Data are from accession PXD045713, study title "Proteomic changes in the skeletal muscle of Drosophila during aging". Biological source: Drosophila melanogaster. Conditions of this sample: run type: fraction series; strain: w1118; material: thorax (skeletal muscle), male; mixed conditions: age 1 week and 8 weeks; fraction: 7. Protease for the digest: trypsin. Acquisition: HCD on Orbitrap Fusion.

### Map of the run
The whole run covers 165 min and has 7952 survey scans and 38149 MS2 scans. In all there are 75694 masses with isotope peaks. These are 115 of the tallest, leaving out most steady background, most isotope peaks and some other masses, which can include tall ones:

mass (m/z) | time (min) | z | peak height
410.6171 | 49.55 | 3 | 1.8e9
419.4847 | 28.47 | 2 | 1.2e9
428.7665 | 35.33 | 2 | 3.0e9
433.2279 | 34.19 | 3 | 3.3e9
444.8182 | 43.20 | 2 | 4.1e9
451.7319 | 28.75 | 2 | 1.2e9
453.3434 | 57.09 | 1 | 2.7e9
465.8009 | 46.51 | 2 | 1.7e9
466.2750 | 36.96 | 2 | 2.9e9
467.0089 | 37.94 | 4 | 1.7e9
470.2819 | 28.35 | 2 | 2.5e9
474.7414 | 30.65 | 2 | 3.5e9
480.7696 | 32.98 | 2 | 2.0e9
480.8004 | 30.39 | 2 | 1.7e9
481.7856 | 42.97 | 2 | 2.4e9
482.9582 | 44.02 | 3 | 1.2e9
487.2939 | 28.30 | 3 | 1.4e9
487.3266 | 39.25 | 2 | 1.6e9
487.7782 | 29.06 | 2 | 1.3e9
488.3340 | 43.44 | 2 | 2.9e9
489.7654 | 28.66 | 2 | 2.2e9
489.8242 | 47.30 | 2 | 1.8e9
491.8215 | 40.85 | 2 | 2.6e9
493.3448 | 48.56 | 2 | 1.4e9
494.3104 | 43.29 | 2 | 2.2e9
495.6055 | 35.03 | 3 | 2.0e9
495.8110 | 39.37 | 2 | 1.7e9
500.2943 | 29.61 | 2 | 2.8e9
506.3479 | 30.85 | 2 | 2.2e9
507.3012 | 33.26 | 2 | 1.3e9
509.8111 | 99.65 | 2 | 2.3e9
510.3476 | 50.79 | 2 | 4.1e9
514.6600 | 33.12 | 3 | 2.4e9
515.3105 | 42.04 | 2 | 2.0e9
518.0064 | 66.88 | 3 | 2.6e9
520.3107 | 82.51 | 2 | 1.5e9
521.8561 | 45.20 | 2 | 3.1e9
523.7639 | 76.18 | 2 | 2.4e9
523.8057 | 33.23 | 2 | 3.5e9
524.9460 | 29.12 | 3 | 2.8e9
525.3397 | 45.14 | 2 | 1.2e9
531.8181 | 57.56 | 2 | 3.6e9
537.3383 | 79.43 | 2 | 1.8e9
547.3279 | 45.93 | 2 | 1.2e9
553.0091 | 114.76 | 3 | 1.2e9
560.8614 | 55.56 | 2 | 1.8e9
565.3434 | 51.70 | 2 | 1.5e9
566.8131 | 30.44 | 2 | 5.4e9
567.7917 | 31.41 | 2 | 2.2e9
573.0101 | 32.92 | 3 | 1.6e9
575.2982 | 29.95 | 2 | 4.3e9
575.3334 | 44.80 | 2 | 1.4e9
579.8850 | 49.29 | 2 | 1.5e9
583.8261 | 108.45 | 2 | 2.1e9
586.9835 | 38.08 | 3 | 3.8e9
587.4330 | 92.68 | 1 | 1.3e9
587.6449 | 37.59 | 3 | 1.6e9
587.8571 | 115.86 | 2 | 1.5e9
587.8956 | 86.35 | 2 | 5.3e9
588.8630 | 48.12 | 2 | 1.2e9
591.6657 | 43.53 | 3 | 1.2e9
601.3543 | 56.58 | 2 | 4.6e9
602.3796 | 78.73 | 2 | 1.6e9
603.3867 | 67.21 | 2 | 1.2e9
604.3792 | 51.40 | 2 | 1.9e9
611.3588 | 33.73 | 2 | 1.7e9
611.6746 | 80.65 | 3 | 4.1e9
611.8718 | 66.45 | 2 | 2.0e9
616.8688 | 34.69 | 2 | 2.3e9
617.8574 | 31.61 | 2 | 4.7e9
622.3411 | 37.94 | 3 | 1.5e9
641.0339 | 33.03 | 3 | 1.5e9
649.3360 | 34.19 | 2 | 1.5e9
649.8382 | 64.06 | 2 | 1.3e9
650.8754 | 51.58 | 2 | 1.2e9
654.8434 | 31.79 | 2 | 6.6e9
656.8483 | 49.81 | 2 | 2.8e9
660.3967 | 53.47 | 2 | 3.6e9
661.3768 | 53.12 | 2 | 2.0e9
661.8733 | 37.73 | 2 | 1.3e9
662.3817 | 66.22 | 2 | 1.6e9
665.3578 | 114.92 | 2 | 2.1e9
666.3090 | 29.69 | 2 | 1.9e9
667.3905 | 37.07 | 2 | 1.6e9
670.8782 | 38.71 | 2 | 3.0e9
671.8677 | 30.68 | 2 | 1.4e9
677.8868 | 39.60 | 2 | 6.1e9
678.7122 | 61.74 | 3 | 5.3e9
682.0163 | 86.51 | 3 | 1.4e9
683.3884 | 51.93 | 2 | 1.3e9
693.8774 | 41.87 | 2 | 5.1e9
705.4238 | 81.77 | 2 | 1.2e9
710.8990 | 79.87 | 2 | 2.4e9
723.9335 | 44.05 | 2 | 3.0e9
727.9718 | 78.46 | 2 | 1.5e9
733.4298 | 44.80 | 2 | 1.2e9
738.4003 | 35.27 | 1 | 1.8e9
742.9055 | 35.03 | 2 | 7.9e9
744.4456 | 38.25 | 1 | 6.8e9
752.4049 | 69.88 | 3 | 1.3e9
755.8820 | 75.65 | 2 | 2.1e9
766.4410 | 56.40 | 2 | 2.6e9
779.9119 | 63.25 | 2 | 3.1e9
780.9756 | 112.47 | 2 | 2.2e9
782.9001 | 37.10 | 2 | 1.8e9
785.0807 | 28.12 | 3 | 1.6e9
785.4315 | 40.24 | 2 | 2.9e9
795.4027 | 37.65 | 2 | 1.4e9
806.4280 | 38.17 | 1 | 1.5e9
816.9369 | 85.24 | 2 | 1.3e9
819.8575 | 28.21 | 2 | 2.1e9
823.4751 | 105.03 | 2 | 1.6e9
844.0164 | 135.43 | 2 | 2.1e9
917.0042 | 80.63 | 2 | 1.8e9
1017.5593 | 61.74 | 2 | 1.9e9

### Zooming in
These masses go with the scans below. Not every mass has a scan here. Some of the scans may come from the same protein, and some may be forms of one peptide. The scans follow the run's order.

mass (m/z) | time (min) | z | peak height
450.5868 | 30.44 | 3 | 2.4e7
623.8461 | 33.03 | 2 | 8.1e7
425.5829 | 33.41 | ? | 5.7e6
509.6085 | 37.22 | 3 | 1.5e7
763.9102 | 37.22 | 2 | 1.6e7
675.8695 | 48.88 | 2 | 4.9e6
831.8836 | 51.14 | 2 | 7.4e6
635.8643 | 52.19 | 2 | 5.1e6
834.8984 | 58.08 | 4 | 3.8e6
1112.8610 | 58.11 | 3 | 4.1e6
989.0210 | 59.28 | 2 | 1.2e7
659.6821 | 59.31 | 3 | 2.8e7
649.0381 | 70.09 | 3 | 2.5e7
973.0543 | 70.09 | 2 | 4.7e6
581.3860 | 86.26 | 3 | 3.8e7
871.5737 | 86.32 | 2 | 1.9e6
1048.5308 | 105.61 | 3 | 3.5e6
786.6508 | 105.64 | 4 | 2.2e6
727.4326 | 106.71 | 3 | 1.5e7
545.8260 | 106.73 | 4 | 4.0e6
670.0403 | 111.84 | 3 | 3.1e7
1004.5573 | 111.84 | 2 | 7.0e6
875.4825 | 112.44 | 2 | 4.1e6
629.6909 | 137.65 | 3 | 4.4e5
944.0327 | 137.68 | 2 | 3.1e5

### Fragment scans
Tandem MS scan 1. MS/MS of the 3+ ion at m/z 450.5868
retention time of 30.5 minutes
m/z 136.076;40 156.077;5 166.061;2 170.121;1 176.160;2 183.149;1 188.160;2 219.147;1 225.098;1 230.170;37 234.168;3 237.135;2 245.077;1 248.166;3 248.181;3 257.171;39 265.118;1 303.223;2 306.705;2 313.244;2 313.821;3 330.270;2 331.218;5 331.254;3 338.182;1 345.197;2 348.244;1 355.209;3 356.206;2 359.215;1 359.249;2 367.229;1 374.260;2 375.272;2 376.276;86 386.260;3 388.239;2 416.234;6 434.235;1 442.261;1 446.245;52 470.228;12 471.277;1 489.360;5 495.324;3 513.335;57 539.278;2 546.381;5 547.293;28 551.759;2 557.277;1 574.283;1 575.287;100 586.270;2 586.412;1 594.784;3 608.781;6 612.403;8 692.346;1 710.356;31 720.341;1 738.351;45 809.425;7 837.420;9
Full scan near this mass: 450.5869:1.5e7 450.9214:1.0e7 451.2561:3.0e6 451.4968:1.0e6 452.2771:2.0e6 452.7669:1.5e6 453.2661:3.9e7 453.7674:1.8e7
Match: [TMT6plex]-TDEYVHK[TMT6plex]
Reliability: almost certain, 99%
From: Zinc finger TRAF-type-containing protein 1 homolog (CG32486, Q9VZV5)
Identified fragments: 376.276 y1 | 513.335 y2 | 257.171 y2++ | 612.403 y3 | 306.705 y3++ | 388.239 y4++ | 331.218 b1 | 446.245 b2 | 575.287 b3 | 738.351 b4 | 837.420 b5 | 359.249 y1-NH3 | 495.324 y2-H2O | 557.277 b3-H2O | 720.341 b4-H2O | 303.223 a1 | 547.293 a3 | 710.356 a4 | 809.425 a5 | 237.135 internal VH | 245.077 internal DE | 136.076 Imm-Y | 230.170 tag ion

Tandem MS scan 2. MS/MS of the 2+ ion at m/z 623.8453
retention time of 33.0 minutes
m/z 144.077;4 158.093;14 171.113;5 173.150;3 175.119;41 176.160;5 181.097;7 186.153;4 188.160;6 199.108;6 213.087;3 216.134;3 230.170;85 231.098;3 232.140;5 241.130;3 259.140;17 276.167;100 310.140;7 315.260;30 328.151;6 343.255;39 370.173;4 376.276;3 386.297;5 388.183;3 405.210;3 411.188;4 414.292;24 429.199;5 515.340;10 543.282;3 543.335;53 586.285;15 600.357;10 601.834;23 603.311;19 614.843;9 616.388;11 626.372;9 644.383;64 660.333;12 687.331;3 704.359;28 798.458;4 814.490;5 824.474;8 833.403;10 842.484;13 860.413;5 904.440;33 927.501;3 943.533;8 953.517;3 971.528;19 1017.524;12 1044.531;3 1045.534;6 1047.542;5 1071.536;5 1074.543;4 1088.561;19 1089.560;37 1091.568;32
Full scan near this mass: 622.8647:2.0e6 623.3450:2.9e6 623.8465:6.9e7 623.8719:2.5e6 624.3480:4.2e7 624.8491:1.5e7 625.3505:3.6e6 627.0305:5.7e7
Match: [TMT6plex]-LAETPTETR
Reliability: almost certain, 99%
From: Scribble, isoform L (scrib, E1JIZ0)
Identified fragments: 175.119 y1 | 276.167 y2 | 405.210 y3 | 603.311 y5 | 704.359 y6 | 833.403 y7 | 904.440 y8 | 343.255 b1 | 414.292 b2 | 543.335 b3 | 644.383 b4 | 842.484 b6 | 971.528 b7 | 158.093 y1-NH3 | 259.140 y2-NH3 | 388.183 y3-NH3 | 586.285 y5-NH3 | 687.331 y6-NH3 | 626.372 b4-H2O | 824.474 b6-H2O | 953.517 b7-H2O | 315.260 a1 | 386.297 a2 | 515.340 a3 | 616.388 a4 | 814.490 a6 | 943.533 a7 | 614.843 precursor-H2O++ | 171.113 internal TP-CO | 181.097 internal TP-H2O | 199.108 internal TP | 213.087 internal ET-H2O | 231.098 internal ET | 310.140 internal ETP-H2O | 328.151 internal ETP | 429.199 internal ETPT | 230.170 tag ion

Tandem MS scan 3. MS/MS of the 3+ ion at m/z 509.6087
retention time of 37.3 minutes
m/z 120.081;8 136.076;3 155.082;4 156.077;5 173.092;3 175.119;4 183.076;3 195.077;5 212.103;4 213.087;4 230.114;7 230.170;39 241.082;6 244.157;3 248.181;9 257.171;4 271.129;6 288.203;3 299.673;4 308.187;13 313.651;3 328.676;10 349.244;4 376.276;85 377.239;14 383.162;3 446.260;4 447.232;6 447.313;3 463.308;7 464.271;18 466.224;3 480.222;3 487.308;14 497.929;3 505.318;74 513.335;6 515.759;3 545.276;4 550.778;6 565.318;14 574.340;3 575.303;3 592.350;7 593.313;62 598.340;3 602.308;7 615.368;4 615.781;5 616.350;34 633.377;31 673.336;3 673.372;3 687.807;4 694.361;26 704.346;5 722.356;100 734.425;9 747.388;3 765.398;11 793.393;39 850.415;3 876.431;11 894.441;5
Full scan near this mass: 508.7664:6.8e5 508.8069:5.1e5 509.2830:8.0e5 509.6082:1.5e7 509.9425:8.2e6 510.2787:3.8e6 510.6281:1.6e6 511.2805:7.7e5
Match: [TMT6plex]-FSEEATQEK[TMT6plex]
Reliability: almost certain, 99%
From: Scribble, isoform L (scrib, E1JIZ0)
Identified fragments: 376.276 y1 | 505.318 y2 | 633.377 y3 | 734.425 y4 | 377.239 b1 | 464.271 b2 | 593.313 b3 | 722.356 b4 | 793.393 b5 | 894.441 b6 | 487.308 y2-H2O | 244.157 y2-H2O++ | 615.368 y3-H2O | 616.350 y3-NH3 | 308.187 y3-H2O++ | 446.260 b2-H2O | 575.303 b3-H2O | 704.346 b4-H2O | 876.431 b6-H2O | 349.244 a1 | 565.318 a3 | 694.361 a4 | 765.398 a5 | 155.082 internal AT-H2O | 173.092 internal AT | 212.103 internal TQ-H2O | 230.114 internal TQ | 120.081 Imm-F | 230.170 tag ion

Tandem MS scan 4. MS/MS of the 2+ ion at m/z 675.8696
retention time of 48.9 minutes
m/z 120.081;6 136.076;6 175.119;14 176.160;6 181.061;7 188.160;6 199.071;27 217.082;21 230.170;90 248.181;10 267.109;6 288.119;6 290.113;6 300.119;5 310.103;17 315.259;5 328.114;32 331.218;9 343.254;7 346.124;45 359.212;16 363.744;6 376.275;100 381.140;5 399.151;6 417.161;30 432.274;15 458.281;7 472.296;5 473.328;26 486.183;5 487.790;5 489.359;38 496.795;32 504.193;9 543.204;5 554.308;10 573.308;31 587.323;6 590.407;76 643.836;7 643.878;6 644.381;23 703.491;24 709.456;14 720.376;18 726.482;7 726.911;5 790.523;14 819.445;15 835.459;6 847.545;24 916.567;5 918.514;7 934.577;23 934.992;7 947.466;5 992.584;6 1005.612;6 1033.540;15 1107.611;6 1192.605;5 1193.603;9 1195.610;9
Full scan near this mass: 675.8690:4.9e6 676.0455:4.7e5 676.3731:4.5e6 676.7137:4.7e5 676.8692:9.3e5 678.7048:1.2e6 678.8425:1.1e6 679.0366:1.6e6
Match: [Acetyl]-SSEASGSITIK[TMT6plex]
Reliability: almost certain, 99%
From: Uncharacterized protein (Dmel\CG46463, A0A6M3Q6F3)
Identified fragments: 376.275 y1 | 489.359 y2 | 590.407 y3 | 703.491 y4 | 790.523 y5 | 847.545 y6 | 934.577 y7 | 1005.612 y8 | 217.082 b2 | 346.124 b3 | 417.161 b4 | 504.193 b5 | 916.567 y7-H2O | 199.071 b2-H2O | 328.114 b3-H2O | 399.151 b4-H2O | 486.183 b5-H2O | 543.204 b6-H2O | 288.119 internal SEA | 230.170 tag ion
Probable second peptide in the scan: [TMT6plex]-EVDFVVDEHPRPK[TMT6plex], 3+, precursor 675.71. Ions: 458.281 b2 | 473.328 y2 | 573.308 b3 | 720.376 b4 | 726.482 y4 | 819.445 b5 | 918.514 b6 | 992.584 y6 | 1033.540 b7 | 1107.611 y7

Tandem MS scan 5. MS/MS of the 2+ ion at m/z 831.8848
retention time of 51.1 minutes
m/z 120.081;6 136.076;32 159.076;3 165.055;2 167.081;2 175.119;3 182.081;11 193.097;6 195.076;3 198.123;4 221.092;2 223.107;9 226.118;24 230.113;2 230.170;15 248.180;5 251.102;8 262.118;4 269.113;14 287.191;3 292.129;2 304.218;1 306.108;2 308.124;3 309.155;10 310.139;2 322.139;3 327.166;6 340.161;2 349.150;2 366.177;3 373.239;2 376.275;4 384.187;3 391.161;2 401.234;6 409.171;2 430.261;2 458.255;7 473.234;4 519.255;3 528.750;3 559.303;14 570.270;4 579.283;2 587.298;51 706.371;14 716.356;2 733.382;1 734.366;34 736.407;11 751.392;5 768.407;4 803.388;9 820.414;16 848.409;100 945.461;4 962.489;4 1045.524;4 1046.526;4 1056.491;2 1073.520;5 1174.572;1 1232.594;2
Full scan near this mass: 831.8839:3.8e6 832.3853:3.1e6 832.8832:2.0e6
Match: [TMT6plex]-GNGEFNPQTGYSY
Reliability: almost certain, 99%
From: Cuticular protein 47Ef, isoform D (Cpr47Ef, A0A0B4JCR2)
Identified fragments: 182.081 y1 | 269.113 y2 | 287.191 b1 | 401.234 b2 | 458.255 b3 | 587.298 b4 | 734.366 b5 | 848.409 b6 | 945.461 b7 | 1073.520 b8 | 1174.572 b9 | 251.102 y2-H2O | 570.270 b4-NH3 | 716.356 b5-H2O | 1056.491 b8-NH3 | 373.239 a2 | 430.261 a3 | 559.303 a4 | 706.371 a5 | 820.414 a6 | 1045.524 a8 | 159.076 internal TG | 193.097 internal GY-CO | 198.123 internal PQ-CO | 221.092 internal GY | 226.118 internal PQ | 230.113 internal QT | 262.118 internal FN | 308.124 internal GYS | 309.155 internal PQT-H2O | 322.139 internal TGY | 327.166 internal PQT | 340.161 internal NPQ | 384.187 internal PQTG | 391.161 internal EFN | 409.171 internal TGYS | 120.081 Imm-F | 136.076 Imm-Y | 230.170 tag ion | 1046.526 a8 iso1

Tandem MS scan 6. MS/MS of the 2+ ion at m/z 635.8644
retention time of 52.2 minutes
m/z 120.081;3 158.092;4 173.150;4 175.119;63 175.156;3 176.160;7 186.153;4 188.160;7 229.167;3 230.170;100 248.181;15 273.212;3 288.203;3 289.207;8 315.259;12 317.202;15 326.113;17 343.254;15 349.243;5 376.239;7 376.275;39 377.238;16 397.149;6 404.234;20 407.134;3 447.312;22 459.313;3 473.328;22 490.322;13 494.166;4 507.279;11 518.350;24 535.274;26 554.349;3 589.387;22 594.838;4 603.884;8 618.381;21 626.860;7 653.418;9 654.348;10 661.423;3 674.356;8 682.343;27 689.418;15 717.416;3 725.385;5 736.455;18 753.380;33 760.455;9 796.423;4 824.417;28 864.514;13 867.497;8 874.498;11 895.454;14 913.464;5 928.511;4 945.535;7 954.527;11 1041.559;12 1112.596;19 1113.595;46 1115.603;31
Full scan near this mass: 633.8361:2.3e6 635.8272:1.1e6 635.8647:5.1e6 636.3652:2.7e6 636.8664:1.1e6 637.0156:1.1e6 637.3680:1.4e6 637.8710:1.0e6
Match: [TMT6plex]-SSMFAAAK[TMT6plex]
Reliability: almost certain, 99%
From: LD02979p (RanBP3, Q9VCI7)
Identified fragments: 376.275 y1 | 447.312 y2 | 518.350 y3 | 589.387 y4 | 736.455 y5 | 867.497 y6 | 954.527 y7 | 317.202 b1 | 404.234 b2 | 535.274 b3 | 682.343 b4 | 753.380 b5 | 824.417 b6 | 895.454 b7 | 289.207 a1 | 376.239 a2 | 507.279 a3 | 654.348 a4 | 725.385 a5 | 796.423 a6 | 626.860 precursor-H2O++ | 120.081 Imm-F | 230.170 tag ion

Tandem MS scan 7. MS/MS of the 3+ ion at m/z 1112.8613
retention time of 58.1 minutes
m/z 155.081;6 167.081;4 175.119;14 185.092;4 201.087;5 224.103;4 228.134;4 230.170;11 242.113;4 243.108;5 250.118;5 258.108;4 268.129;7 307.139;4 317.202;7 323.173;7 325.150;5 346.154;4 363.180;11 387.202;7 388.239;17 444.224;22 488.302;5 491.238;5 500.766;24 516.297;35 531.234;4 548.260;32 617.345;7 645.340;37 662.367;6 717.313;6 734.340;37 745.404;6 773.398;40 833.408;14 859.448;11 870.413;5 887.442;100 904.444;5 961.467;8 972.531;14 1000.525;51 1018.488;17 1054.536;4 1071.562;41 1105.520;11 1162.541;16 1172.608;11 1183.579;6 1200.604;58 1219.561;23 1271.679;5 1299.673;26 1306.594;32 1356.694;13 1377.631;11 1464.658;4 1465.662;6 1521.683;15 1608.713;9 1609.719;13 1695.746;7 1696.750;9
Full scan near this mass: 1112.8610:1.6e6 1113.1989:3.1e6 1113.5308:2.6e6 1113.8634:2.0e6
Match: [TMT6plex]-SAQEQNIAEVGPSTSSGSASGGSGGAVWGQGMR
Reliability: almost certain, 99%
From: GH01724p (p47, Q7K3Z3)
Identified fragments: 175.119 y1 | 363.180 y3 | 491.238 y4 | 548.260 y5 | 734.340 y6 | 833.408 y7 | 904.444 y8 | 961.467 y9 | 1018.488 y10 | 1105.520 y11 | 1162.541 y12 | 1219.561 y13 | 1306.594 y14 | 1377.631 y15 | 1464.658 y16 | 1521.683 y17 | 1608.713 y18 | 1695.746 y19 | 317.202 b1 | 388.239 b2 | 516.297 b3 | 645.340 b4 | 773.398 b5 | 887.442 b6 | 1000.525 b7 | 1071.562 b8 | 1200.604 b9 | 1299.673 b10 | 1356.694 b11 | 346.154 y3-NH3 | 531.234 y5-NH3 | 717.313 y6-NH3 | 870.413 b6-NH3 | 1054.536 b8-NH3 | 1183.579 b9-NH3 | 488.302 a3 | 617.345 a4 | 745.404 a5 | 859.448 a6 | 972.531 a7 | 1172.608 a9 | 1271.679 a10 | 155.081 internal GP | 167.081 internal PS-H2O | 185.092 internal PS | 201.087 internal AE | 224.103 internal GPS-H2O | 228.134 internal NI | 242.113 internal GPS | 243.108 internal QN | 258.108 internal QE | 230.170 tag ion | 1465.662 y16 iso1 | 1609.719 y18 iso1 | 1696.750 y19 iso1

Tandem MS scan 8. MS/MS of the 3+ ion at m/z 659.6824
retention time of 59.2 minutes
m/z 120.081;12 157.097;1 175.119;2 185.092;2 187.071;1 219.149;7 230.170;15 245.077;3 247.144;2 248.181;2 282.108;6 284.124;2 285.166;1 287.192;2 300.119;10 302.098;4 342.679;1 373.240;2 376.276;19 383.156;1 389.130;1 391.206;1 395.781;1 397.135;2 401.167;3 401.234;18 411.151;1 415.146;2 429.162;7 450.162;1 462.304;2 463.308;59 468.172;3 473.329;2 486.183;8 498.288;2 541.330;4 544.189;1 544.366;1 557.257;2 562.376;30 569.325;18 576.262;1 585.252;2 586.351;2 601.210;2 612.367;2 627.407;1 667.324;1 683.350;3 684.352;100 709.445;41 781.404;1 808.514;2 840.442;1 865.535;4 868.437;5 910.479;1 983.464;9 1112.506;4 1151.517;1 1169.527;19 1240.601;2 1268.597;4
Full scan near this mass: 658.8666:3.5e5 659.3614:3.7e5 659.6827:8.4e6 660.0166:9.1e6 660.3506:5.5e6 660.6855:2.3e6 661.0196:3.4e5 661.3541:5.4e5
Match: [TMT6plex]-GNPADPSDEGVFVSK[TMT6plex]
Reliability: almost certain, 99%
From: Scribble, isoform L (scrib, E1JIZ0)
Identified fragments: 376.276 y1 | 463.308 y2 | 562.376 y3 | 709.445 y4 | 808.514 y5 | 865.535 y6 | 287.192 b1 | 401.234 b2 | 498.288 b3 | 569.325 b4 | 684.352 b5 | 781.404 b6 | 868.437 b7 | 983.464 b8 | 1112.506 b9 | 1169.527 b10 | 1268.597 b11 | 544.366 y3-H2O | 667.324 b5-NH3 | 1151.517 b10-H2O | 373.240 a2 | 541.330 a4 | 840.442 a7 | 1240.601 a11 | 157.097 internal GV | 185.092 internal PS | 187.071 internal AD | 219.149 internal VF-CO | 245.077 internal DE | 247.144 internal VF | 282.108 internal DPS-H2O | 284.124 internal PAD | 300.119 internal DPS | 302.098 internal DEG | 389.130 internal SDEG | 401.167 internal DEGV | 415.146 internal DPSD | 429.162 internal PSDE | 486.183 internal PSDEG | 585.252 internal PSDEGV | 120.081 Imm-F | 230.170 tag ion

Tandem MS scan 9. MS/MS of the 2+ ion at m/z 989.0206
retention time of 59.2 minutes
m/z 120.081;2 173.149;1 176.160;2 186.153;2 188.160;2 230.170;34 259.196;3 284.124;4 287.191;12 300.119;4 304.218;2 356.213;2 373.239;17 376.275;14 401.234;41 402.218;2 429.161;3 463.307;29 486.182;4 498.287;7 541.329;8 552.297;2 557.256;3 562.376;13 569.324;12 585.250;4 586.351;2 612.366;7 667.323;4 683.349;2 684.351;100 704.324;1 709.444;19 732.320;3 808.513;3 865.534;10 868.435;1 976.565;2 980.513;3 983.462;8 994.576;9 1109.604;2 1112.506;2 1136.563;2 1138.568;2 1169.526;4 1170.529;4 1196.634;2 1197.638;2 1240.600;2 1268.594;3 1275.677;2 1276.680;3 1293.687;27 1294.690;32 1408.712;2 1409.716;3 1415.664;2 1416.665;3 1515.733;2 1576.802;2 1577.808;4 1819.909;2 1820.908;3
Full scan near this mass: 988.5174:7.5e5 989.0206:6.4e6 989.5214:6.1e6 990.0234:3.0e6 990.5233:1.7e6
Same neutral mass as scan 8, in a different charge state and at about the same time. Recurring here: scan 8's b10, b11, y1, y2, y3, y4, y5 and y6.
Match: [TMT6plex]-GNPADPSDEGVFVSK[TMT6plex]
Reliability: almost certain, 99%
From: Scribble, isoform L (scrib, E1JIZ0)
Identified fragments: 376.275 y1 | 463.307 y2 | 562.376 y3 | 709.444 y4 | 808.513 y5 | 865.534 y6 | 994.576 y7 | 1109.604 y8 | 1196.634 y9 | 1293.687 y10 | 1408.712 y11 | 1576.802 y13 | 287.191 b1 | 401.234 b2 | 498.287 b3 | 569.324 b4 | 684.351 b5 | 868.435 b7 | 983.462 b8 | 1112.506 b9 | 1169.526 b10 | 1268.594 b11 | 1415.664 b12 | 976.565 y7-H2O | 1275.677 y10-H2O | 552.297 b4-NH3 | 667.323 b5-NH3 | 259.196 a1 | 373.239 a2 | 541.329 a4 | 1240.600 a11 | 980.513 precursor-NH3++ | 284.124 internal PAD | 300.119 internal DPS | 429.161 internal PSDE | 486.182 internal PSDEG | 585.250 internal PSDEGV | 120.081 Imm-F | 230.170 tag ion | 1170.529 b10 iso1 | 1197.638 y9 iso1 | 1276.680 y10-H2O iso1 | 1294.690 y10 iso1 | 1409.716 y11 iso1 | 1416.665 b12 iso1 | 1577.808 y13 iso1

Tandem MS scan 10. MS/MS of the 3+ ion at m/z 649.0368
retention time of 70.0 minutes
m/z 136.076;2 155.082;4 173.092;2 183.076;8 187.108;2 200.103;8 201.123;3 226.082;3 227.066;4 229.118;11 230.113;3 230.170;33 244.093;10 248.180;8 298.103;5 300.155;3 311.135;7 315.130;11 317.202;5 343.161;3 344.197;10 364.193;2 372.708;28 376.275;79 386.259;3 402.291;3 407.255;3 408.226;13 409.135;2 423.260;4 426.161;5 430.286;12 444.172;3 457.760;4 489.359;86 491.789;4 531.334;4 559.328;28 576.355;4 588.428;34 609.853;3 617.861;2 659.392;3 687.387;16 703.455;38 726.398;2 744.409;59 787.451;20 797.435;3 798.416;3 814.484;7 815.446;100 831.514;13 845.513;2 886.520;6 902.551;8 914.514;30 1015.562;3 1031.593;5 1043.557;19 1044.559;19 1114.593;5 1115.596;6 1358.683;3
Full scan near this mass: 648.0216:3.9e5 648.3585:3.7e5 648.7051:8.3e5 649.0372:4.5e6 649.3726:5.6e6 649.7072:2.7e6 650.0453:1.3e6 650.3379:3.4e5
Match: [TMT6plex]-SLEQGAVEAQDVIK[TMT6plex]
Reliability: almost certain, 99%
From: Scribble, isoform L (scrib, E1JIZ0)
Identified fragments: 376.275 y1 | 489.359 y2 | 588.428 y3 | 703.455 y4 | 831.514 y5 | 902.551 y6 | 1031.593 y7 | 317.202 b1 | 430.286 b2 | 559.328 b3 | 687.387 b4 | 744.409 b5 | 815.446 b6 | 914.514 b7 | 1043.557 b8 | 1114.593 b9 | 814.484 y5-NH3 | 407.255 y5-H2O++ | 726.398 b5-H2O | 797.435 b6-H2O | 798.416 b6-NH3 | 402.291 a2 | 531.334 a3 | 659.392 a4 | 787.451 a6 | 886.520 a7 | 1015.562 a8 | 200.103 internal AQ | 201.123 internal VE-CO | 229.118 internal VE | 244.093 internal QD | 300.155 internal AVE | 315.130 internal EQG | 343.161 internal QDV | 444.172 internal EAQD | 230.170 tag ion | 1044.559 b8 iso1 | 1115.596 b9 iso1

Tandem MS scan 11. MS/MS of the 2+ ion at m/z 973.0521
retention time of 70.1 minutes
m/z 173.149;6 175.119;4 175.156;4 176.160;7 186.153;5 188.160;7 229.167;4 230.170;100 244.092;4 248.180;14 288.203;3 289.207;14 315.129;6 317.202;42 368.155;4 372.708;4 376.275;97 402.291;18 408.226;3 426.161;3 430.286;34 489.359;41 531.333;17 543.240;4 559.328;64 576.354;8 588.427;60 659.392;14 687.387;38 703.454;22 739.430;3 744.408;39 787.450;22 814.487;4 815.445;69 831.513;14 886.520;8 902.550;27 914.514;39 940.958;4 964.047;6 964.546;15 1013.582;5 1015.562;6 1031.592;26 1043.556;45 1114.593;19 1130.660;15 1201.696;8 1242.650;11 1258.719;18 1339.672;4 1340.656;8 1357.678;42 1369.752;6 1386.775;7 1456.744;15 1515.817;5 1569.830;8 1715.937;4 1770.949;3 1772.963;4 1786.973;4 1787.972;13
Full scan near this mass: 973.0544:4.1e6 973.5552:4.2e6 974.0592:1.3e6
Same neutral mass as scan 10, at another charge and at about the same time. Shared peaks include scan 10's b9, y1, y2, y3, y4, y5, y6 and y7.
Match: [TMT6plex]-SLEQGAVEAQDVIK[TMT6plex]
Reliability: almost certain, 99%
From: Scribble, isoform L (scrib, E1JIZ0)
Identified fragments: 376.275 y1 | 489.359 y2 | 588.427 y3 | 703.454 y4 | 831.513 y5 | 902.550 y6 | 1031.592 y7 | 1130.660 y8 | 1201.696 y9 | 1258.719 y10 | 1386.775 y11 | 1515.817 y12 | 317.202 b1 | 430.286 b2 | 559.328 b3 | 687.387 b4 | 744.408 b5 | 815.445 b6 | 914.514 b7 | 1043.556 b8 | 1114.593 b9 | 1242.650 b10 | 1357.678 b11 | 1456.744 b12 | 1569.830 b13 | 814.487 y5-NH3 | 1013.582 y7-H2O | 1369.752 y11-NH3 | 1339.672 b11-H2O | 1340.656 b11-NH3 | 289.207 a1 | 402.291 a2 | 531.333 a3 | 659.392 a4 | 787.450 a6 | 886.520 a7 | 1015.562 a8 | 964.047 precursor-H2O++ | 964.546 precursor-NH3++ | 244.092 internal QD | 315.129 internal EQG | 230.170 tag ion

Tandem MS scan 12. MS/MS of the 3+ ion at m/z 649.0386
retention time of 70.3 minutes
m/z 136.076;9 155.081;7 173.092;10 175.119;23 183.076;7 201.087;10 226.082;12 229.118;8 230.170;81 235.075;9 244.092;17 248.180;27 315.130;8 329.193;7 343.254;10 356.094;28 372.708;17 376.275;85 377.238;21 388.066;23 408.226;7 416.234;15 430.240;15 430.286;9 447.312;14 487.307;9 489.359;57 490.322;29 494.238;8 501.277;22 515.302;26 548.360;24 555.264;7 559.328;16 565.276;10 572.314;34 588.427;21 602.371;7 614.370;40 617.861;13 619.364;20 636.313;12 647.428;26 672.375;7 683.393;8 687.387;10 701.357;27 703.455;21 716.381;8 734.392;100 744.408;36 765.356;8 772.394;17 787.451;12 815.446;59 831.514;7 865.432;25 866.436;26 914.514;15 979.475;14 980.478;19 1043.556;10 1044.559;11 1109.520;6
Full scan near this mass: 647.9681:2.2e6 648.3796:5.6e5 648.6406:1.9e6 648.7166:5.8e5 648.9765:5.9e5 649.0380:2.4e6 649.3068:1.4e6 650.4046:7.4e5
The same neutral mass as scan 11, in a different charge state and at about the same time. Shared peaks include scan 11's b6, b7, b8, y1, y2, y3, y4 and y5.
Match: [TMT6plex]-SLEQGAVEAQDVIK[TMT6plex]
Reliability: almost certain, 99%
From: Scribble, isoform L (scrib, E1JIZ0)
Identified fragments: 376.275 y1 | 489.359 y2 | 588.427 y3 | 703.455 y4 | 831.514 y5 | 430.286 b2 | 559.328 b3 | 687.387 b4 | 744.408 b5 | 815.446 b6 | 914.514 b7 | 1043.556 b8 | 787.451 a6 | 315.130 internal EQG | 230.170 tag ion | 1044.559 b8 iso1
Probable second peptide in the scan: [TMT6plex]-FIEDMNEAEAATAM[Oxidation]R, 3+, precursor 648.64. Ions: 175.119 y1 | 490.322 b2 | 494.238 y4 | 565.276 y5 | 619.364 b3 | 636.313 y6 | 734.392 b4 | 765.356 y7 | 865.432 b5 | 979.475 b6

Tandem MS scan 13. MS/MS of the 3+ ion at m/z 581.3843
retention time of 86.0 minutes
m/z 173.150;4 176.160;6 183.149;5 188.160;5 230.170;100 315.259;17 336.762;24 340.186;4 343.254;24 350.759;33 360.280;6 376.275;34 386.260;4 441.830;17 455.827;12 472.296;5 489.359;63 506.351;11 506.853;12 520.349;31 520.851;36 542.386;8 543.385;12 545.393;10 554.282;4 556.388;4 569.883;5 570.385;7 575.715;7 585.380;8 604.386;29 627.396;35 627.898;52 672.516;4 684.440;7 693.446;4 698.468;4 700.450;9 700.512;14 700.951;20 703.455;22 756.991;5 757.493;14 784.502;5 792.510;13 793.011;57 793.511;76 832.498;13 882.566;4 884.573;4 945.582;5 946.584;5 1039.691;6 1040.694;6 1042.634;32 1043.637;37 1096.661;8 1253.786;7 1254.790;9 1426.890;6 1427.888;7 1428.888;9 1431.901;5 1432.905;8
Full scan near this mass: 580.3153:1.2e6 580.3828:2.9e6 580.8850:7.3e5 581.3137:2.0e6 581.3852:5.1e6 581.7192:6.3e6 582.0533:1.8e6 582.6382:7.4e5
Match: [TMT6plex]-LK[TMT6plex]PLEVDLK[TMT6plex]
Reliability: almost certain, 99%
From: Transmembrane emp24 domain-containing protein bai (bai, Q8SXY6)
Identified fragments: 376.275 y1 | 489.359 y2 | 604.386 y3 | 703.455 y4 | 832.498 y5 | 945.582 y6 | 1042.634 y7 | 700.450 y8++ | 343.254 b1 | 700.512 b2 | 350.759 b2++ | 455.827 b4++ | 1039.691 b5 | 520.349 b5++ | 569.883 b6++ | 1253.786 b7 | 627.396 b7++ | 315.259 a1 | 672.516 a2 | 340.186 internal PLE | 554.282 internal PLEVD | 230.170 tag ion | 520.851 b5++ iso1 | 570.385 b6++ iso1 | 627.898 b7++ iso1 | 946.584 y6 iso1 | 1040.694 b5 iso1 | 1043.637 y7 iso1 | 1254.790 b7 iso1

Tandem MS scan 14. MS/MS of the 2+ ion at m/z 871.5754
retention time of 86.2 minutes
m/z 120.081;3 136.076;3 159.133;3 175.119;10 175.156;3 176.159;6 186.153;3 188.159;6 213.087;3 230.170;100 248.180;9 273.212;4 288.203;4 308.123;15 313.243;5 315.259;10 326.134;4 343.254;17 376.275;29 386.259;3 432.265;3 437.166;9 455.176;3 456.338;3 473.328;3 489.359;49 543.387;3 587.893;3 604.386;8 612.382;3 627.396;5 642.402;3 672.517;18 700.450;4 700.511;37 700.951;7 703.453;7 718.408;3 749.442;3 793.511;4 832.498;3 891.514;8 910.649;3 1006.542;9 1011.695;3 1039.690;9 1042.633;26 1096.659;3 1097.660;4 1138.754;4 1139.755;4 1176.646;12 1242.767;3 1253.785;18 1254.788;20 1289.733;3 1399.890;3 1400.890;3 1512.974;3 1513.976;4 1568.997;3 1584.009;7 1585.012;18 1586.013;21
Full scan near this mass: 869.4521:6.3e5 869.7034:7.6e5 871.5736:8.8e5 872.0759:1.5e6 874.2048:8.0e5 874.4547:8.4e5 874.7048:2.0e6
Same neutral mass as scan 13, in a different charge state and at about the same time. Shared peaks include that scan's b7++, y1, y2, y3, y4, y5, y7 and y8++.
Match: [TMT6plex]-LK[TMT6plex]PLEVDLK[TMT6plex]
Reliability: almost certain, 99%
From: Transmembrane emp24 domain-containing protein bai (bai, Q8SXY6)
Identified fragments: 376.275 y1 | 489.359 y2 | 604.386 y3 | 703.453 y4 | 832.498 y5 | 1042.633 y7 | 1399.890 y8 | 700.450 y8++ | 343.254 b1 | 700.511 b2 | 910.649 b4 | 1039.690 b5 | 1138.754 b6 | 1253.785 b7 | 627.396 b7++ | 315.259 a1 | 672.517 a2 | 1011.695 a5 | 230.170 tag ion | 700.951 y8++ iso1 | 1139.755 b6 iso1 | 1254.788 b7 iso1 | 1400.890 y8 iso1

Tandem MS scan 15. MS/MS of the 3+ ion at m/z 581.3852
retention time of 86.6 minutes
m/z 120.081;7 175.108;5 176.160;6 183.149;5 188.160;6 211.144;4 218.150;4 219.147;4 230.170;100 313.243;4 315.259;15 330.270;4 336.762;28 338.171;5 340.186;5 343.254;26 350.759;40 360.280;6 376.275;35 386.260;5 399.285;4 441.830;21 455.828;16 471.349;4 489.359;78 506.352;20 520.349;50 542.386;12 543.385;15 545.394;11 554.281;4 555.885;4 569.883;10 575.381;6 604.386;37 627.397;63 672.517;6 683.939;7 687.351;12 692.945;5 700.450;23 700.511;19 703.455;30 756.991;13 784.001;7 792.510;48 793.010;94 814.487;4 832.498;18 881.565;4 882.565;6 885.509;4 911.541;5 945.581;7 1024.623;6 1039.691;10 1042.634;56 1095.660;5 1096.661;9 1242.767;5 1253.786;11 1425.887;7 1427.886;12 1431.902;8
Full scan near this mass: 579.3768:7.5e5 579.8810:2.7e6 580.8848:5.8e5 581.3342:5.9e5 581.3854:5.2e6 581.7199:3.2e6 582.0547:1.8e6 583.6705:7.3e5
The same neutral mass as scan 14, at another charge and at about the same time. Recurring here: scan 14's b7++, y1, y2, y3, y4, y5, y7 and y8++.
Match: [TMT6plex]-LK[TMT6plex]PLEVDLK[TMT6plex]
Reliability: almost certain, 99%
From: Transmembrane emp24 domain-containing protein bai (bai, Q8SXY6)
Identified fragments: 376.275 y1 | 489.359 y2 | 604.386 y3 | 703.455 y4 | 832.498 y5 | 945.581 y6 | 1042.634 y7 | 700.450 y8++ | 343.254 b1 | 700.511 b2 | 350.759 b2++ | 399.285 b3++ | 455.828 b4++ | 1039.691 b5 | 520.349 b5++ | 569.883 b6++ | 1253.786 b7 | 627.397 b7++ | 683.939 b8++ | 471.349 y2-H2O | 814.487 y5-H2O | 1024.623 y7-H2O | 315.259 a1 | 672.517 a2 | 575.381 precursor-H2O+++ | 183.149 internal PL-CO | 211.144 internal PL | 340.186 internal PLE | 554.281 internal PLEVD | 230.170 tag ion

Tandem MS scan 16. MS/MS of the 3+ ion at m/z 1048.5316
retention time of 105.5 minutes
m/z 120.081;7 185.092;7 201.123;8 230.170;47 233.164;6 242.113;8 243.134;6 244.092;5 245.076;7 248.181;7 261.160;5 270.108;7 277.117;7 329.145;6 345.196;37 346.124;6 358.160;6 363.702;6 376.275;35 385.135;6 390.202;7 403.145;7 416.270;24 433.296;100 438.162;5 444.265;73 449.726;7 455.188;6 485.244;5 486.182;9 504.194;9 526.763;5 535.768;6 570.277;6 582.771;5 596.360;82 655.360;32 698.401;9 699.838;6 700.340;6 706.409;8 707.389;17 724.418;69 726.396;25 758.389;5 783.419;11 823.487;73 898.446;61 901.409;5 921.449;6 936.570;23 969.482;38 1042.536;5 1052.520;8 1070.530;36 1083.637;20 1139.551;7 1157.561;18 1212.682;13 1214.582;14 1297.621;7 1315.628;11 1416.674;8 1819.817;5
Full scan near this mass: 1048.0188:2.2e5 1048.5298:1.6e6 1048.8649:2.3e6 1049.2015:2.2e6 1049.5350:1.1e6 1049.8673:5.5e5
Match: [TMT6plex]-DVPNAGDATSGTTGTEDIEFIVQYGK[TMT6plex]
Reliability: almost certain, 99%
From: Uncharacterized protein, isoform B (CT39634, Q7KUK9)
Identified fragments: 376.275 y1 | 433.296 y2 | 596.360 y3 | 724.418 y4 | 823.487 y5 | 936.570 y6 | 1083.637 y7 | 1212.682 y8 | 345.196 b1 | 444.265 b2 | 655.360 b4 | 726.396 b5 | 783.419 b6 | 898.446 b7 | 969.482 b8 | 1070.530 b9 | 1157.561 b10 | 1214.582 b11 | 1315.628 b12 | 1416.674 b13 | 706.409 y4-H2O | 707.389 y4-NH3 | 1052.520 b9-H2O | 1139.551 b10-H2O | 1297.621 b12-H2O | 416.270 a2 | 698.401 a5 | 1042.536 a9 | 233.164 internal FI-CO | 243.134 internal IE | 244.092 internal AGD | 245.076 internal ED | 261.160 internal FI | 277.117 internal EF | 346.124 internal TED | 358.160 internal EDI | 390.202 internal IEF | 403.145 internal GTED | 455.188 internal PNAGD | 120.081 Imm-F | 230.170 tag ion

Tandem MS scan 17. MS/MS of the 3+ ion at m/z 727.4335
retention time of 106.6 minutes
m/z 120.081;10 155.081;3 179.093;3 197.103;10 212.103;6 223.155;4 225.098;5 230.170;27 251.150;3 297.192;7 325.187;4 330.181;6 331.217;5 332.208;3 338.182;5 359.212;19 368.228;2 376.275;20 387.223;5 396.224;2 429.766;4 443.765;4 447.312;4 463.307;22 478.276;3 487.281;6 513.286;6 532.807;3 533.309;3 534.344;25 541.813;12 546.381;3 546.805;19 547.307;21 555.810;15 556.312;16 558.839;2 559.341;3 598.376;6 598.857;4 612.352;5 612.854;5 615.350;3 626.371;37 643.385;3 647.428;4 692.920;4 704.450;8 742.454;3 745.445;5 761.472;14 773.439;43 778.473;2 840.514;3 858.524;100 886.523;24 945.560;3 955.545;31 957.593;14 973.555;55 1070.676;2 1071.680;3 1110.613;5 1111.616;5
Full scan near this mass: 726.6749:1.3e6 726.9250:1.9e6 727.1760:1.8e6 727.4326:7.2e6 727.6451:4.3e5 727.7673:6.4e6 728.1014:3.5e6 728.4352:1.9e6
Match: [TMT6plex]-EPGIFISHIVPGGIASK[TMT6plex]
Reliability: almost certain, 99%
From: Scribble, isoform L (scrib, E1JIZ0)
Identified fragments: 376.275 y1 | 463.307 y2 | 534.344 y3 | 647.428 y4 | 704.450 y5 | 761.472 y6 | 858.524 y7 | 429.766 y7++ | 957.593 y8 | 1070.676 y9 | 359.212 b1 | 513.286 b3 | 626.371 b4 | 773.439 b5 | 886.523 b6 | 973.555 b7 | 1110.613 b8 | 555.810 b8++ | 612.352 b9++ | 223.155 y2-H2O++ | 840.514 y7-H2O | 955.545 b7-H2O | 546.805 b8-H2O++ | 331.217 a1 | 598.376 a4 | 745.445 a5 | 945.560 a7 | 155.081 internal PG | 197.103 internal SH-CO | 212.103 internal PGG | 225.098 internal SH | 251.150 internal HI | 325.187 internal PGGI | 338.182 internal ISH | 396.224 internal PGGIA | 615.350 internal PGIFIS | 120.081 Imm-F | 230.170 tag ion | 547.307 b8-H2O++ iso1 | 556.312 b8++ iso1 | 612.854 b9++ iso1 | 1071.680 y9 iso1 | 1111.616 b8 iso1

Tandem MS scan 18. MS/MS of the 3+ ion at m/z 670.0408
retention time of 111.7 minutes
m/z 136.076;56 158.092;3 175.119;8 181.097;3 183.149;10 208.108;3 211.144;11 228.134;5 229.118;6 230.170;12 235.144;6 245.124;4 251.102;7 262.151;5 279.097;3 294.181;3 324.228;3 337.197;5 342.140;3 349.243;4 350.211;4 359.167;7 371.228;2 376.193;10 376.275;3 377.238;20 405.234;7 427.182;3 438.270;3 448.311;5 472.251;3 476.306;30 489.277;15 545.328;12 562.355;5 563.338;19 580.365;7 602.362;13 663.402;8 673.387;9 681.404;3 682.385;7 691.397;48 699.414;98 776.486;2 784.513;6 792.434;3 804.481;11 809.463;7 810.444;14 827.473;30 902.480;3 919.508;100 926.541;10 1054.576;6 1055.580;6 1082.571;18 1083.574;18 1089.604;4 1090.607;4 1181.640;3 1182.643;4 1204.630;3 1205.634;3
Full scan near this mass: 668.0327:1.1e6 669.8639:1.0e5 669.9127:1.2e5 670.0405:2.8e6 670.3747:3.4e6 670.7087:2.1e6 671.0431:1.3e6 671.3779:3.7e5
Match: [TMT6plex]-FVSQLDYVQPLLNSR
Reliability: almost certain, 99%
From: Hydroxymethylglutaryl-CoA synthase (Hmgs, Q7K4Q9)
Identified fragments: 175.119 y1 | 262.151 y2 | 376.193 y3 | 489.277 y4 | 602.362 y5 | 699.414 y6 | 350.211 y6++ | 827.473 y7 | 926.541 y8 | 1089.604 y9 | 1204.630 y10 | 377.238 b1 | 476.306 b2 | 563.338 b3 | 691.397 b4 | 804.481 b5 | 919.508 b6 | 1082.571 b7 | 1181.640 b8 | 158.092 y1-NH3 | 245.124 y2-NH3 | 359.167 y3-NH3 | 472.251 y4-NH3 | 681.404 y6-H2O | 682.385 y6-NH3 | 809.463 y7-H2O | 810.444 y7-NH3 | 405.234 y7-H2O++ | 545.328 b3-H2O | 673.387 b4-H2O | 902.480 b6-NH3 | 349.243 a1 | 448.311 a2 | 663.402 a4 | 776.486 a5 | 1054.576 a7 | 183.149 internal PL-CO | 211.144 internal PL | 228.134 internal VQ | 229.118 internal LD | 251.102 internal DY-CO | 279.097 internal DY | 324.228 internal PLL | 438.270 internal VQPL | 136.076 Imm-Y | 230.170 tag ion | 1055.580 a7 iso1 | 1083.574 b7 iso1 | 1090.607 y9 iso1 | 1182.643 b8 iso1 | 1205.634 y10 iso1

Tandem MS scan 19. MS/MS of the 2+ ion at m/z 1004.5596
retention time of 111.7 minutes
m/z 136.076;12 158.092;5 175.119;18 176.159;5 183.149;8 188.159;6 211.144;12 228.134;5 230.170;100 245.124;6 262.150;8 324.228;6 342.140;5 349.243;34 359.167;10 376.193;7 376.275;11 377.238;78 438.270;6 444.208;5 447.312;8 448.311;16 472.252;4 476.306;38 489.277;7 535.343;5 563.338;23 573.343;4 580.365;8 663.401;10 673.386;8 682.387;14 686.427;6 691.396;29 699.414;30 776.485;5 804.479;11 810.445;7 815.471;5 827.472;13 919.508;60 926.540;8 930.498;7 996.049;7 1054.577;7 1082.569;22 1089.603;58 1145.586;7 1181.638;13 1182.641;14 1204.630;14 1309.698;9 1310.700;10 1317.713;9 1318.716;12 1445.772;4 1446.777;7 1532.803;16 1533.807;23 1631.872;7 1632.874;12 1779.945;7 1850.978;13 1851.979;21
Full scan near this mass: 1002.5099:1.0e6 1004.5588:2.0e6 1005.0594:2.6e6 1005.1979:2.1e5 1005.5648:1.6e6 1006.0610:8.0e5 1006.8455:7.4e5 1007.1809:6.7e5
The same neutral mass as scan 18, at another charge and at about the same time. The peaks in common include scan 18's y2, y3, y4, y6, y7, y8, y9 and y10.
Match: [TMT6plex]-FVSQLDYVQPLLNSR
Reliability: almost certain, 99%
From: Hydroxymethylglutaryl-CoA synthase (Hmgs, Q7K4Q9)
Identified fragments: 175.119 y1 | 262.150 y2 | 376.193 y3 | 489.277 y4 | 699.414 y6 | 827.472 y7 | 926.540 y8 | 1089.603 y9 | 1204.630 y10 | 1317.713 y11 | 1445.772 y12 | 1532.803 y13 | 1631.872 y14 | 377.238 b1 | 476.306 b2 | 563.338 b3 | 691.396 b4 | 804.479 b5 | 919.508 b6 | 1082.569 b7 | 1181.638 b8 | 1309.698 b9 | 158.092 y1-NH3 | 245.124 y2-NH3 | 359.167 y3-NH3 | 472.252 y4-NH3 | 682.387 y6-NH3 | 810.445 y7-NH3 | 673.386 b4-H2O | 349.243 a1 | 448.311 a2 | 535.343 a3 | 663.401 a4 | 776.485 a5 | 1054.577 a7 | 996.049 precursor-NH3++ | 183.149 internal PL-CO | 211.144 internal PL | 228.134 internal VQ | 324.228 internal PLL | 438.270 internal VQPL | 444.208 internal SQLD | 136.076 Imm-Y | 230.170 tag ion | 1182.641 b8 iso1 | 1310.700 b9 iso1 | 1318.716 y11 iso1 | 1446.777 y12 iso1 | 1533.807 y13 iso1 | 1632.874 y14 iso1

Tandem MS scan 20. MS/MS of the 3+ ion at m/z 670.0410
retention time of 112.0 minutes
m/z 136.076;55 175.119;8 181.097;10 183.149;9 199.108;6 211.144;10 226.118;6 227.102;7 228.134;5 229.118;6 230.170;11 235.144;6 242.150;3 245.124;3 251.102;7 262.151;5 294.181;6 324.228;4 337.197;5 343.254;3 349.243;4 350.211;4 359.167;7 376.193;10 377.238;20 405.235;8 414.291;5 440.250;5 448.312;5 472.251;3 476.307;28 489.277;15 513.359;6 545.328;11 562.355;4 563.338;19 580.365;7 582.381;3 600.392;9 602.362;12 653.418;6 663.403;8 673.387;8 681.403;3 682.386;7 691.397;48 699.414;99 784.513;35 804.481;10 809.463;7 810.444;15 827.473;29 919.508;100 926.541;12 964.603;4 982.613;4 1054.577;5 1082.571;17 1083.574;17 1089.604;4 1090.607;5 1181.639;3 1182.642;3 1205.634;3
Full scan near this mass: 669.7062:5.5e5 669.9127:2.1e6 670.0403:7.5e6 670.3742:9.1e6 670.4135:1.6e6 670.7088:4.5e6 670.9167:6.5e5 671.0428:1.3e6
Same precursor as scan 18 and at about the same time. Shared peaks include that scan's y3, y4, y5, y6, y6++, y7, y8 and y9.
Match: [TMT6plex]-FVSQLDYVQPLLNSR
Reliability: almost certain, 99%
From: Hydroxymethylglutaryl-CoA synthase (Hmgs, Q7K4Q9)
Identified fragments: 175.119 y1 | 262.151 y2 | 376.193 y3 | 489.277 y4 | 602.362 y5 | 699.414 y6 | 350.211 y6++ | 827.473 y7 | 926.541 y8 | 1089.604 y9 | 377.238 b1 | 476.307 b2 | 563.338 b3 | 691.397 b4 | 804.481 b5 | 919.508 b6 | 1082.571 b7 | 1181.639 b8 | 245.124 y2-NH3 | 359.167 y3-NH3 | 472.251 y4-NH3 | 681.403 y6-H2O | 682.386 y6-NH3 | 809.463 y7-H2O | 810.444 y7-NH3 | 405.235 y7-H2O++ | 545.328 b3-H2O | 673.387 b4-H2O | 349.243 a1 | 448.312 a2 | 663.403 a4 | 1054.577 a7 | 183.149 internal PL-CO | 211.144 internal PL | 226.118 internal QP | 228.134 internal VQ | 229.118 internal LD | 242.150 internal QL | 324.228 internal PLL | 136.076 Imm-Y | 230.170 tag ion | 1083.574 b7 iso1 | 1090.607 y9 iso1 | 1182.642 b8 iso1

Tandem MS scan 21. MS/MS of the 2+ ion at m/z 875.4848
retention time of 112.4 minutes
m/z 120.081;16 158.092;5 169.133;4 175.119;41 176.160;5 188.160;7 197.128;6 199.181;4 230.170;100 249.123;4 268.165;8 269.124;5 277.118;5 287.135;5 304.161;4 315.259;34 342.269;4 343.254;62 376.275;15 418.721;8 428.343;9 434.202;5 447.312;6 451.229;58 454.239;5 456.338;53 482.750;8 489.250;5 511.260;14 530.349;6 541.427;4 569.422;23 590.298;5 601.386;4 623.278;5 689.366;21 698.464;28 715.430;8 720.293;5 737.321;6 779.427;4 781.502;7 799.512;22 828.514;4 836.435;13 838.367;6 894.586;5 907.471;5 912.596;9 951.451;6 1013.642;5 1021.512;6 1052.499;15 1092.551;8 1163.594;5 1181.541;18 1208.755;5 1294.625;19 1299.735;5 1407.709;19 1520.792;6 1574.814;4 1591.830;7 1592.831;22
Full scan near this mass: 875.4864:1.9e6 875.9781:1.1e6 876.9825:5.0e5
Match: [TMT6plex]-LLIETLTNGDFER
Reliability: almost certain, 99%
From: Aminopeptidase (Q6IDH1)
Identified fragments: 175.119 y1 | 304.161 y2 | 451.229 y3 | 623.278 y5 | 737.321 y6 | 838.367 y7 | 951.451 y8 | 1052.499 y9 | 1181.541 y10 | 1294.625 y11 | 1407.709 y12 | 343.254 b1 | 456.338 b2 | 569.422 b3 | 698.464 b4 | 799.512 b5 | 912.596 b6 | 1013.642 b7 | 1299.735 b10 | 158.092 y1-NH3 | 287.135 y2-NH3 | 434.202 y3-NH3 | 720.293 y6-NH3 | 781.502 b5-H2O | 894.586 b6-H2O | 315.259 a1 | 428.343 a2 | 541.427 a3 | 249.123 internal FE-CO | 277.118 internal FE | 120.081 Imm-F | 230.170 tag ion

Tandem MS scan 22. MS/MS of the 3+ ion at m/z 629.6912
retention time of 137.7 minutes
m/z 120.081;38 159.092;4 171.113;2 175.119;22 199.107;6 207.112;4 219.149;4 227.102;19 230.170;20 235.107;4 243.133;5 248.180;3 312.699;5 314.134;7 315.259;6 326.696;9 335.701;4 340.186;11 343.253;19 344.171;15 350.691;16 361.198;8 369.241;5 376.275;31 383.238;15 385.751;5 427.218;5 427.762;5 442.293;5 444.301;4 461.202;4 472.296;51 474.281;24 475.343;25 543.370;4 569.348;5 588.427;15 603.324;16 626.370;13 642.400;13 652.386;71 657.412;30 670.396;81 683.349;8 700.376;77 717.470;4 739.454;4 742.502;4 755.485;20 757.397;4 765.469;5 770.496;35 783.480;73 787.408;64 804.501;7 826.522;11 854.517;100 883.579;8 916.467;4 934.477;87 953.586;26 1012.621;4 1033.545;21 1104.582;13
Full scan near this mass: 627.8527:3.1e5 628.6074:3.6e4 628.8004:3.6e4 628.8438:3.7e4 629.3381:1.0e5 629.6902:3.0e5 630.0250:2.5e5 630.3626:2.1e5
Match: [TMT6plex]-IEPTLAVFSPEIWR
Reliability: almost certain, 99%
From: RE18748p (Mterf4, Q8SXK0)
Identified fragments: 175.119 y1 | 361.198 y2 | 474.281 y3 | 603.324 y4 | 700.376 y5 | 350.691 y5++ | 787.408 y6 | 934.477 y7 | 1033.545 y8 | 1104.582 y9 | 343.253 b1 | 472.296 b2 | 569.348 b3 | 670.396 b4 | 783.480 b5 | 854.517 b6 | 953.586 b7 | 344.171 y2-NH3 | 683.349 y5-NH3 | 916.467 y7-H2O | 652.386 b4-H2O | 765.469 b5-H2O | 315.259 a1 | 444.301 a2 | 642.400 a4 | 755.485 a5 | 826.522 a6 | 171.113 internal AV | 199.107 internal PT | 207.112 internal FS-CO | 227.102 internal EP | 235.107 internal FS | 243.133 internal EI | 314.134 internal SPE | 340.186 internal PEI | 427.218 internal SPEI | 461.202 internal FSPE | 120.081 Imm-F | 159.092 Imm-W | 230.170 tag ion

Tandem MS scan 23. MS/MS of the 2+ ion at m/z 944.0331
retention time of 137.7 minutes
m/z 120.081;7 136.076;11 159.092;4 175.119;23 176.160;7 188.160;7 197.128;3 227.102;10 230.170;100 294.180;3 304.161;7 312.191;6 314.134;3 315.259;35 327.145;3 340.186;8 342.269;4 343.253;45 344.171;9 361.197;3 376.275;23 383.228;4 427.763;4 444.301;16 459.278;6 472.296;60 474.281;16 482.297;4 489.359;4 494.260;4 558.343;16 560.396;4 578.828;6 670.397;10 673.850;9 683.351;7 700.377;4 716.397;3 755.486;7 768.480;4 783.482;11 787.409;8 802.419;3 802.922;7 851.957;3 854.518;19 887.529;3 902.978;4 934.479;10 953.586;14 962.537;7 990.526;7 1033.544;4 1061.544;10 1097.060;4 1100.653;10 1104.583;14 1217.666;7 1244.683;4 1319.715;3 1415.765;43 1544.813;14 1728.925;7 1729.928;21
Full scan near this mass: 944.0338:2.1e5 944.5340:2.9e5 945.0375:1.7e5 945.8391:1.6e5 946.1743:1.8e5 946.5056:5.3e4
The same neutral mass as scan 22, at another charge and at about the same time. Recurring here: that scan's y1, y2, y3, y5, y6, y7, y8 and y9.
Match: [TMT6plex]-IEPTLAVFSPEIWR
Reliability: almost certain, 99%
From: RE18748p (Mterf4, Q8SXK0)
Identified fragments: 175.119 y1 | 361.197 y2 | 474.281 y3 | 700.377 y5 | 787.409 y6 | 934.479 y7 | 1033.544 y8 | 1104.583 y9 | 1217.666 y10 | 1415.765 y12 | 1544.813 y13 | 343.253 b1 | 472.296 b2 | 670.397 b4 | 783.482 b5 | 854.518 b6 | 953.586 b7 | 1100.653 b8 | 344.171 y2-NH3 | 683.351 y5-NH3 | 315.259 a1 | 444.301 a2 | 755.486 a5 | 227.102 internal EP | 294.180 internal PTL-H2O | 312.191 internal PTL | 314.134 internal SPE | 340.186 internal PEI | 383.228 internal PTLA | 482.297 internal PTLAV | 120.081 Imm-F | 159.092 Imm-W | 230.170 tag ion

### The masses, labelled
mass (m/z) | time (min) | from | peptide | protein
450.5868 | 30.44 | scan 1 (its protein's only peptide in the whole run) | [TMT6plex]-TDEYVHK[TMT6plex] | CG32486 (rests on one peptide)
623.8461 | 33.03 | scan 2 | [TMT6plex]-LAETPTETR | scrib
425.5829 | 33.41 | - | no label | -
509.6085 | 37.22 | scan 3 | [TMT6plex]-FSEEATQEK[TMT6plex] | scrib
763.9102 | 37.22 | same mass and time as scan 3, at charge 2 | [TMT6plex]-FSEEATQEK[TMT6plex] | scrib
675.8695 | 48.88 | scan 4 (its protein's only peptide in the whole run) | [Acetyl]-SSEASGSITIK[TMT6plex] | Uncharacterized protein (A0A6M3Q6F3) (rests on one peptide)
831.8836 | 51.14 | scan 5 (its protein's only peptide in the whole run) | [TMT6plex]-GNGEFNPQTGYSY | Cpr47Ef (rests on one peptide)
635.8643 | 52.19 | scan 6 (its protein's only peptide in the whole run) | [TMT6plex]-SSMFAAAK[TMT6plex] | RanBP3 (rests on one peptide)
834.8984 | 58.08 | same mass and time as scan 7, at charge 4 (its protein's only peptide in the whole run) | [TMT6plex]-SAQEQNIAEVGPSTSSGSASGGSGGAVWGQGMR | p47 (rests on one peptide)
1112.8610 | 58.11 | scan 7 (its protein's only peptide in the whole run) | [TMT6plex]-SAQEQNIAEVGPSTSSGSASGGSGGAVWGQGMR | p47 (rests on one peptide)
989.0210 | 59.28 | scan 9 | [TMT6plex]-GNPADPSDEGVFVSK[TMT6plex] | scrib
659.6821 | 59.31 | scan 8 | [TMT6plex]-GNPADPSDEGVFVSK[TMT6plex] | scrib
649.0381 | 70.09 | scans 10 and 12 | [TMT6plex]-SLEQGAVEAQDVIK[TMT6plex] | scrib
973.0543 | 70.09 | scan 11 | [TMT6plex]-SLEQGAVEAQDVIK[TMT6plex] | scrib
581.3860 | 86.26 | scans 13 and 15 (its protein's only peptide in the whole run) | [TMT6plex]-LK[TMT6plex]PLEVDLK[TMT6plex] | bai (rests on one peptide)
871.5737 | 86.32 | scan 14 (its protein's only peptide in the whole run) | [TMT6plex]-LK[TMT6plex]PLEVDLK[TMT6plex] | bai (rests on one peptide)
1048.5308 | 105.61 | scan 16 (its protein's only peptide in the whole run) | [TMT6plex]-DVPNAGDATSGTTGTEDIEFIVQYGK[TMT6plex] | Uncharacterized protein, isoform B (Q7KUK9) (rests on one peptide)
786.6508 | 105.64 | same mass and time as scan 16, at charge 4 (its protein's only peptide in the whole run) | [TMT6plex]-DVPNAGDATSGTTGTEDIEFIVQYGK[TMT6plex] | Uncharacterized protein, isoform B (Q7KUK9) (rests on one peptide)
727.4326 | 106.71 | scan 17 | [TMT6plex]-EPGIFISHIVPGGIASK[TMT6plex] | scrib
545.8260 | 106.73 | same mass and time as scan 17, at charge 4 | [TMT6plex]-EPGIFISHIVPGGIASK[TMT6plex] | scrib
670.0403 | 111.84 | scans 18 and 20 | [TMT6plex]-FVSQLDYVQPLLNSR | Hmgs
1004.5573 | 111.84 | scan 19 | [TMT6plex]-FVSQLDYVQPLLNSR | Hmgs
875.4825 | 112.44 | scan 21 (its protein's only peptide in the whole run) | [TMT6plex]-LLIETLTNGDFER | Aminopeptidase (Q6IDH1) (rests on one peptide)
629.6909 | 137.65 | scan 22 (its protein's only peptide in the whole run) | [TMT6plex]-IEPTLAVFSPEIWR | Mterf4 (rests on one peptide)
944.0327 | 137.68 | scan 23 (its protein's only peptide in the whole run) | [TMT6plex]-IEPTLAVFSPEIWR | Mterf4 (rests on one peptide)

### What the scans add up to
- Scans 2, 3, 8, 9, 10, 11, 12 and 17: 5 peptides of Scribble, isoform L (scrib, E1JIZ0). These scans cover residues 450-458, 504-512, 1268-1284, 1360-1374 and 2012-2025 of its 2585 residues.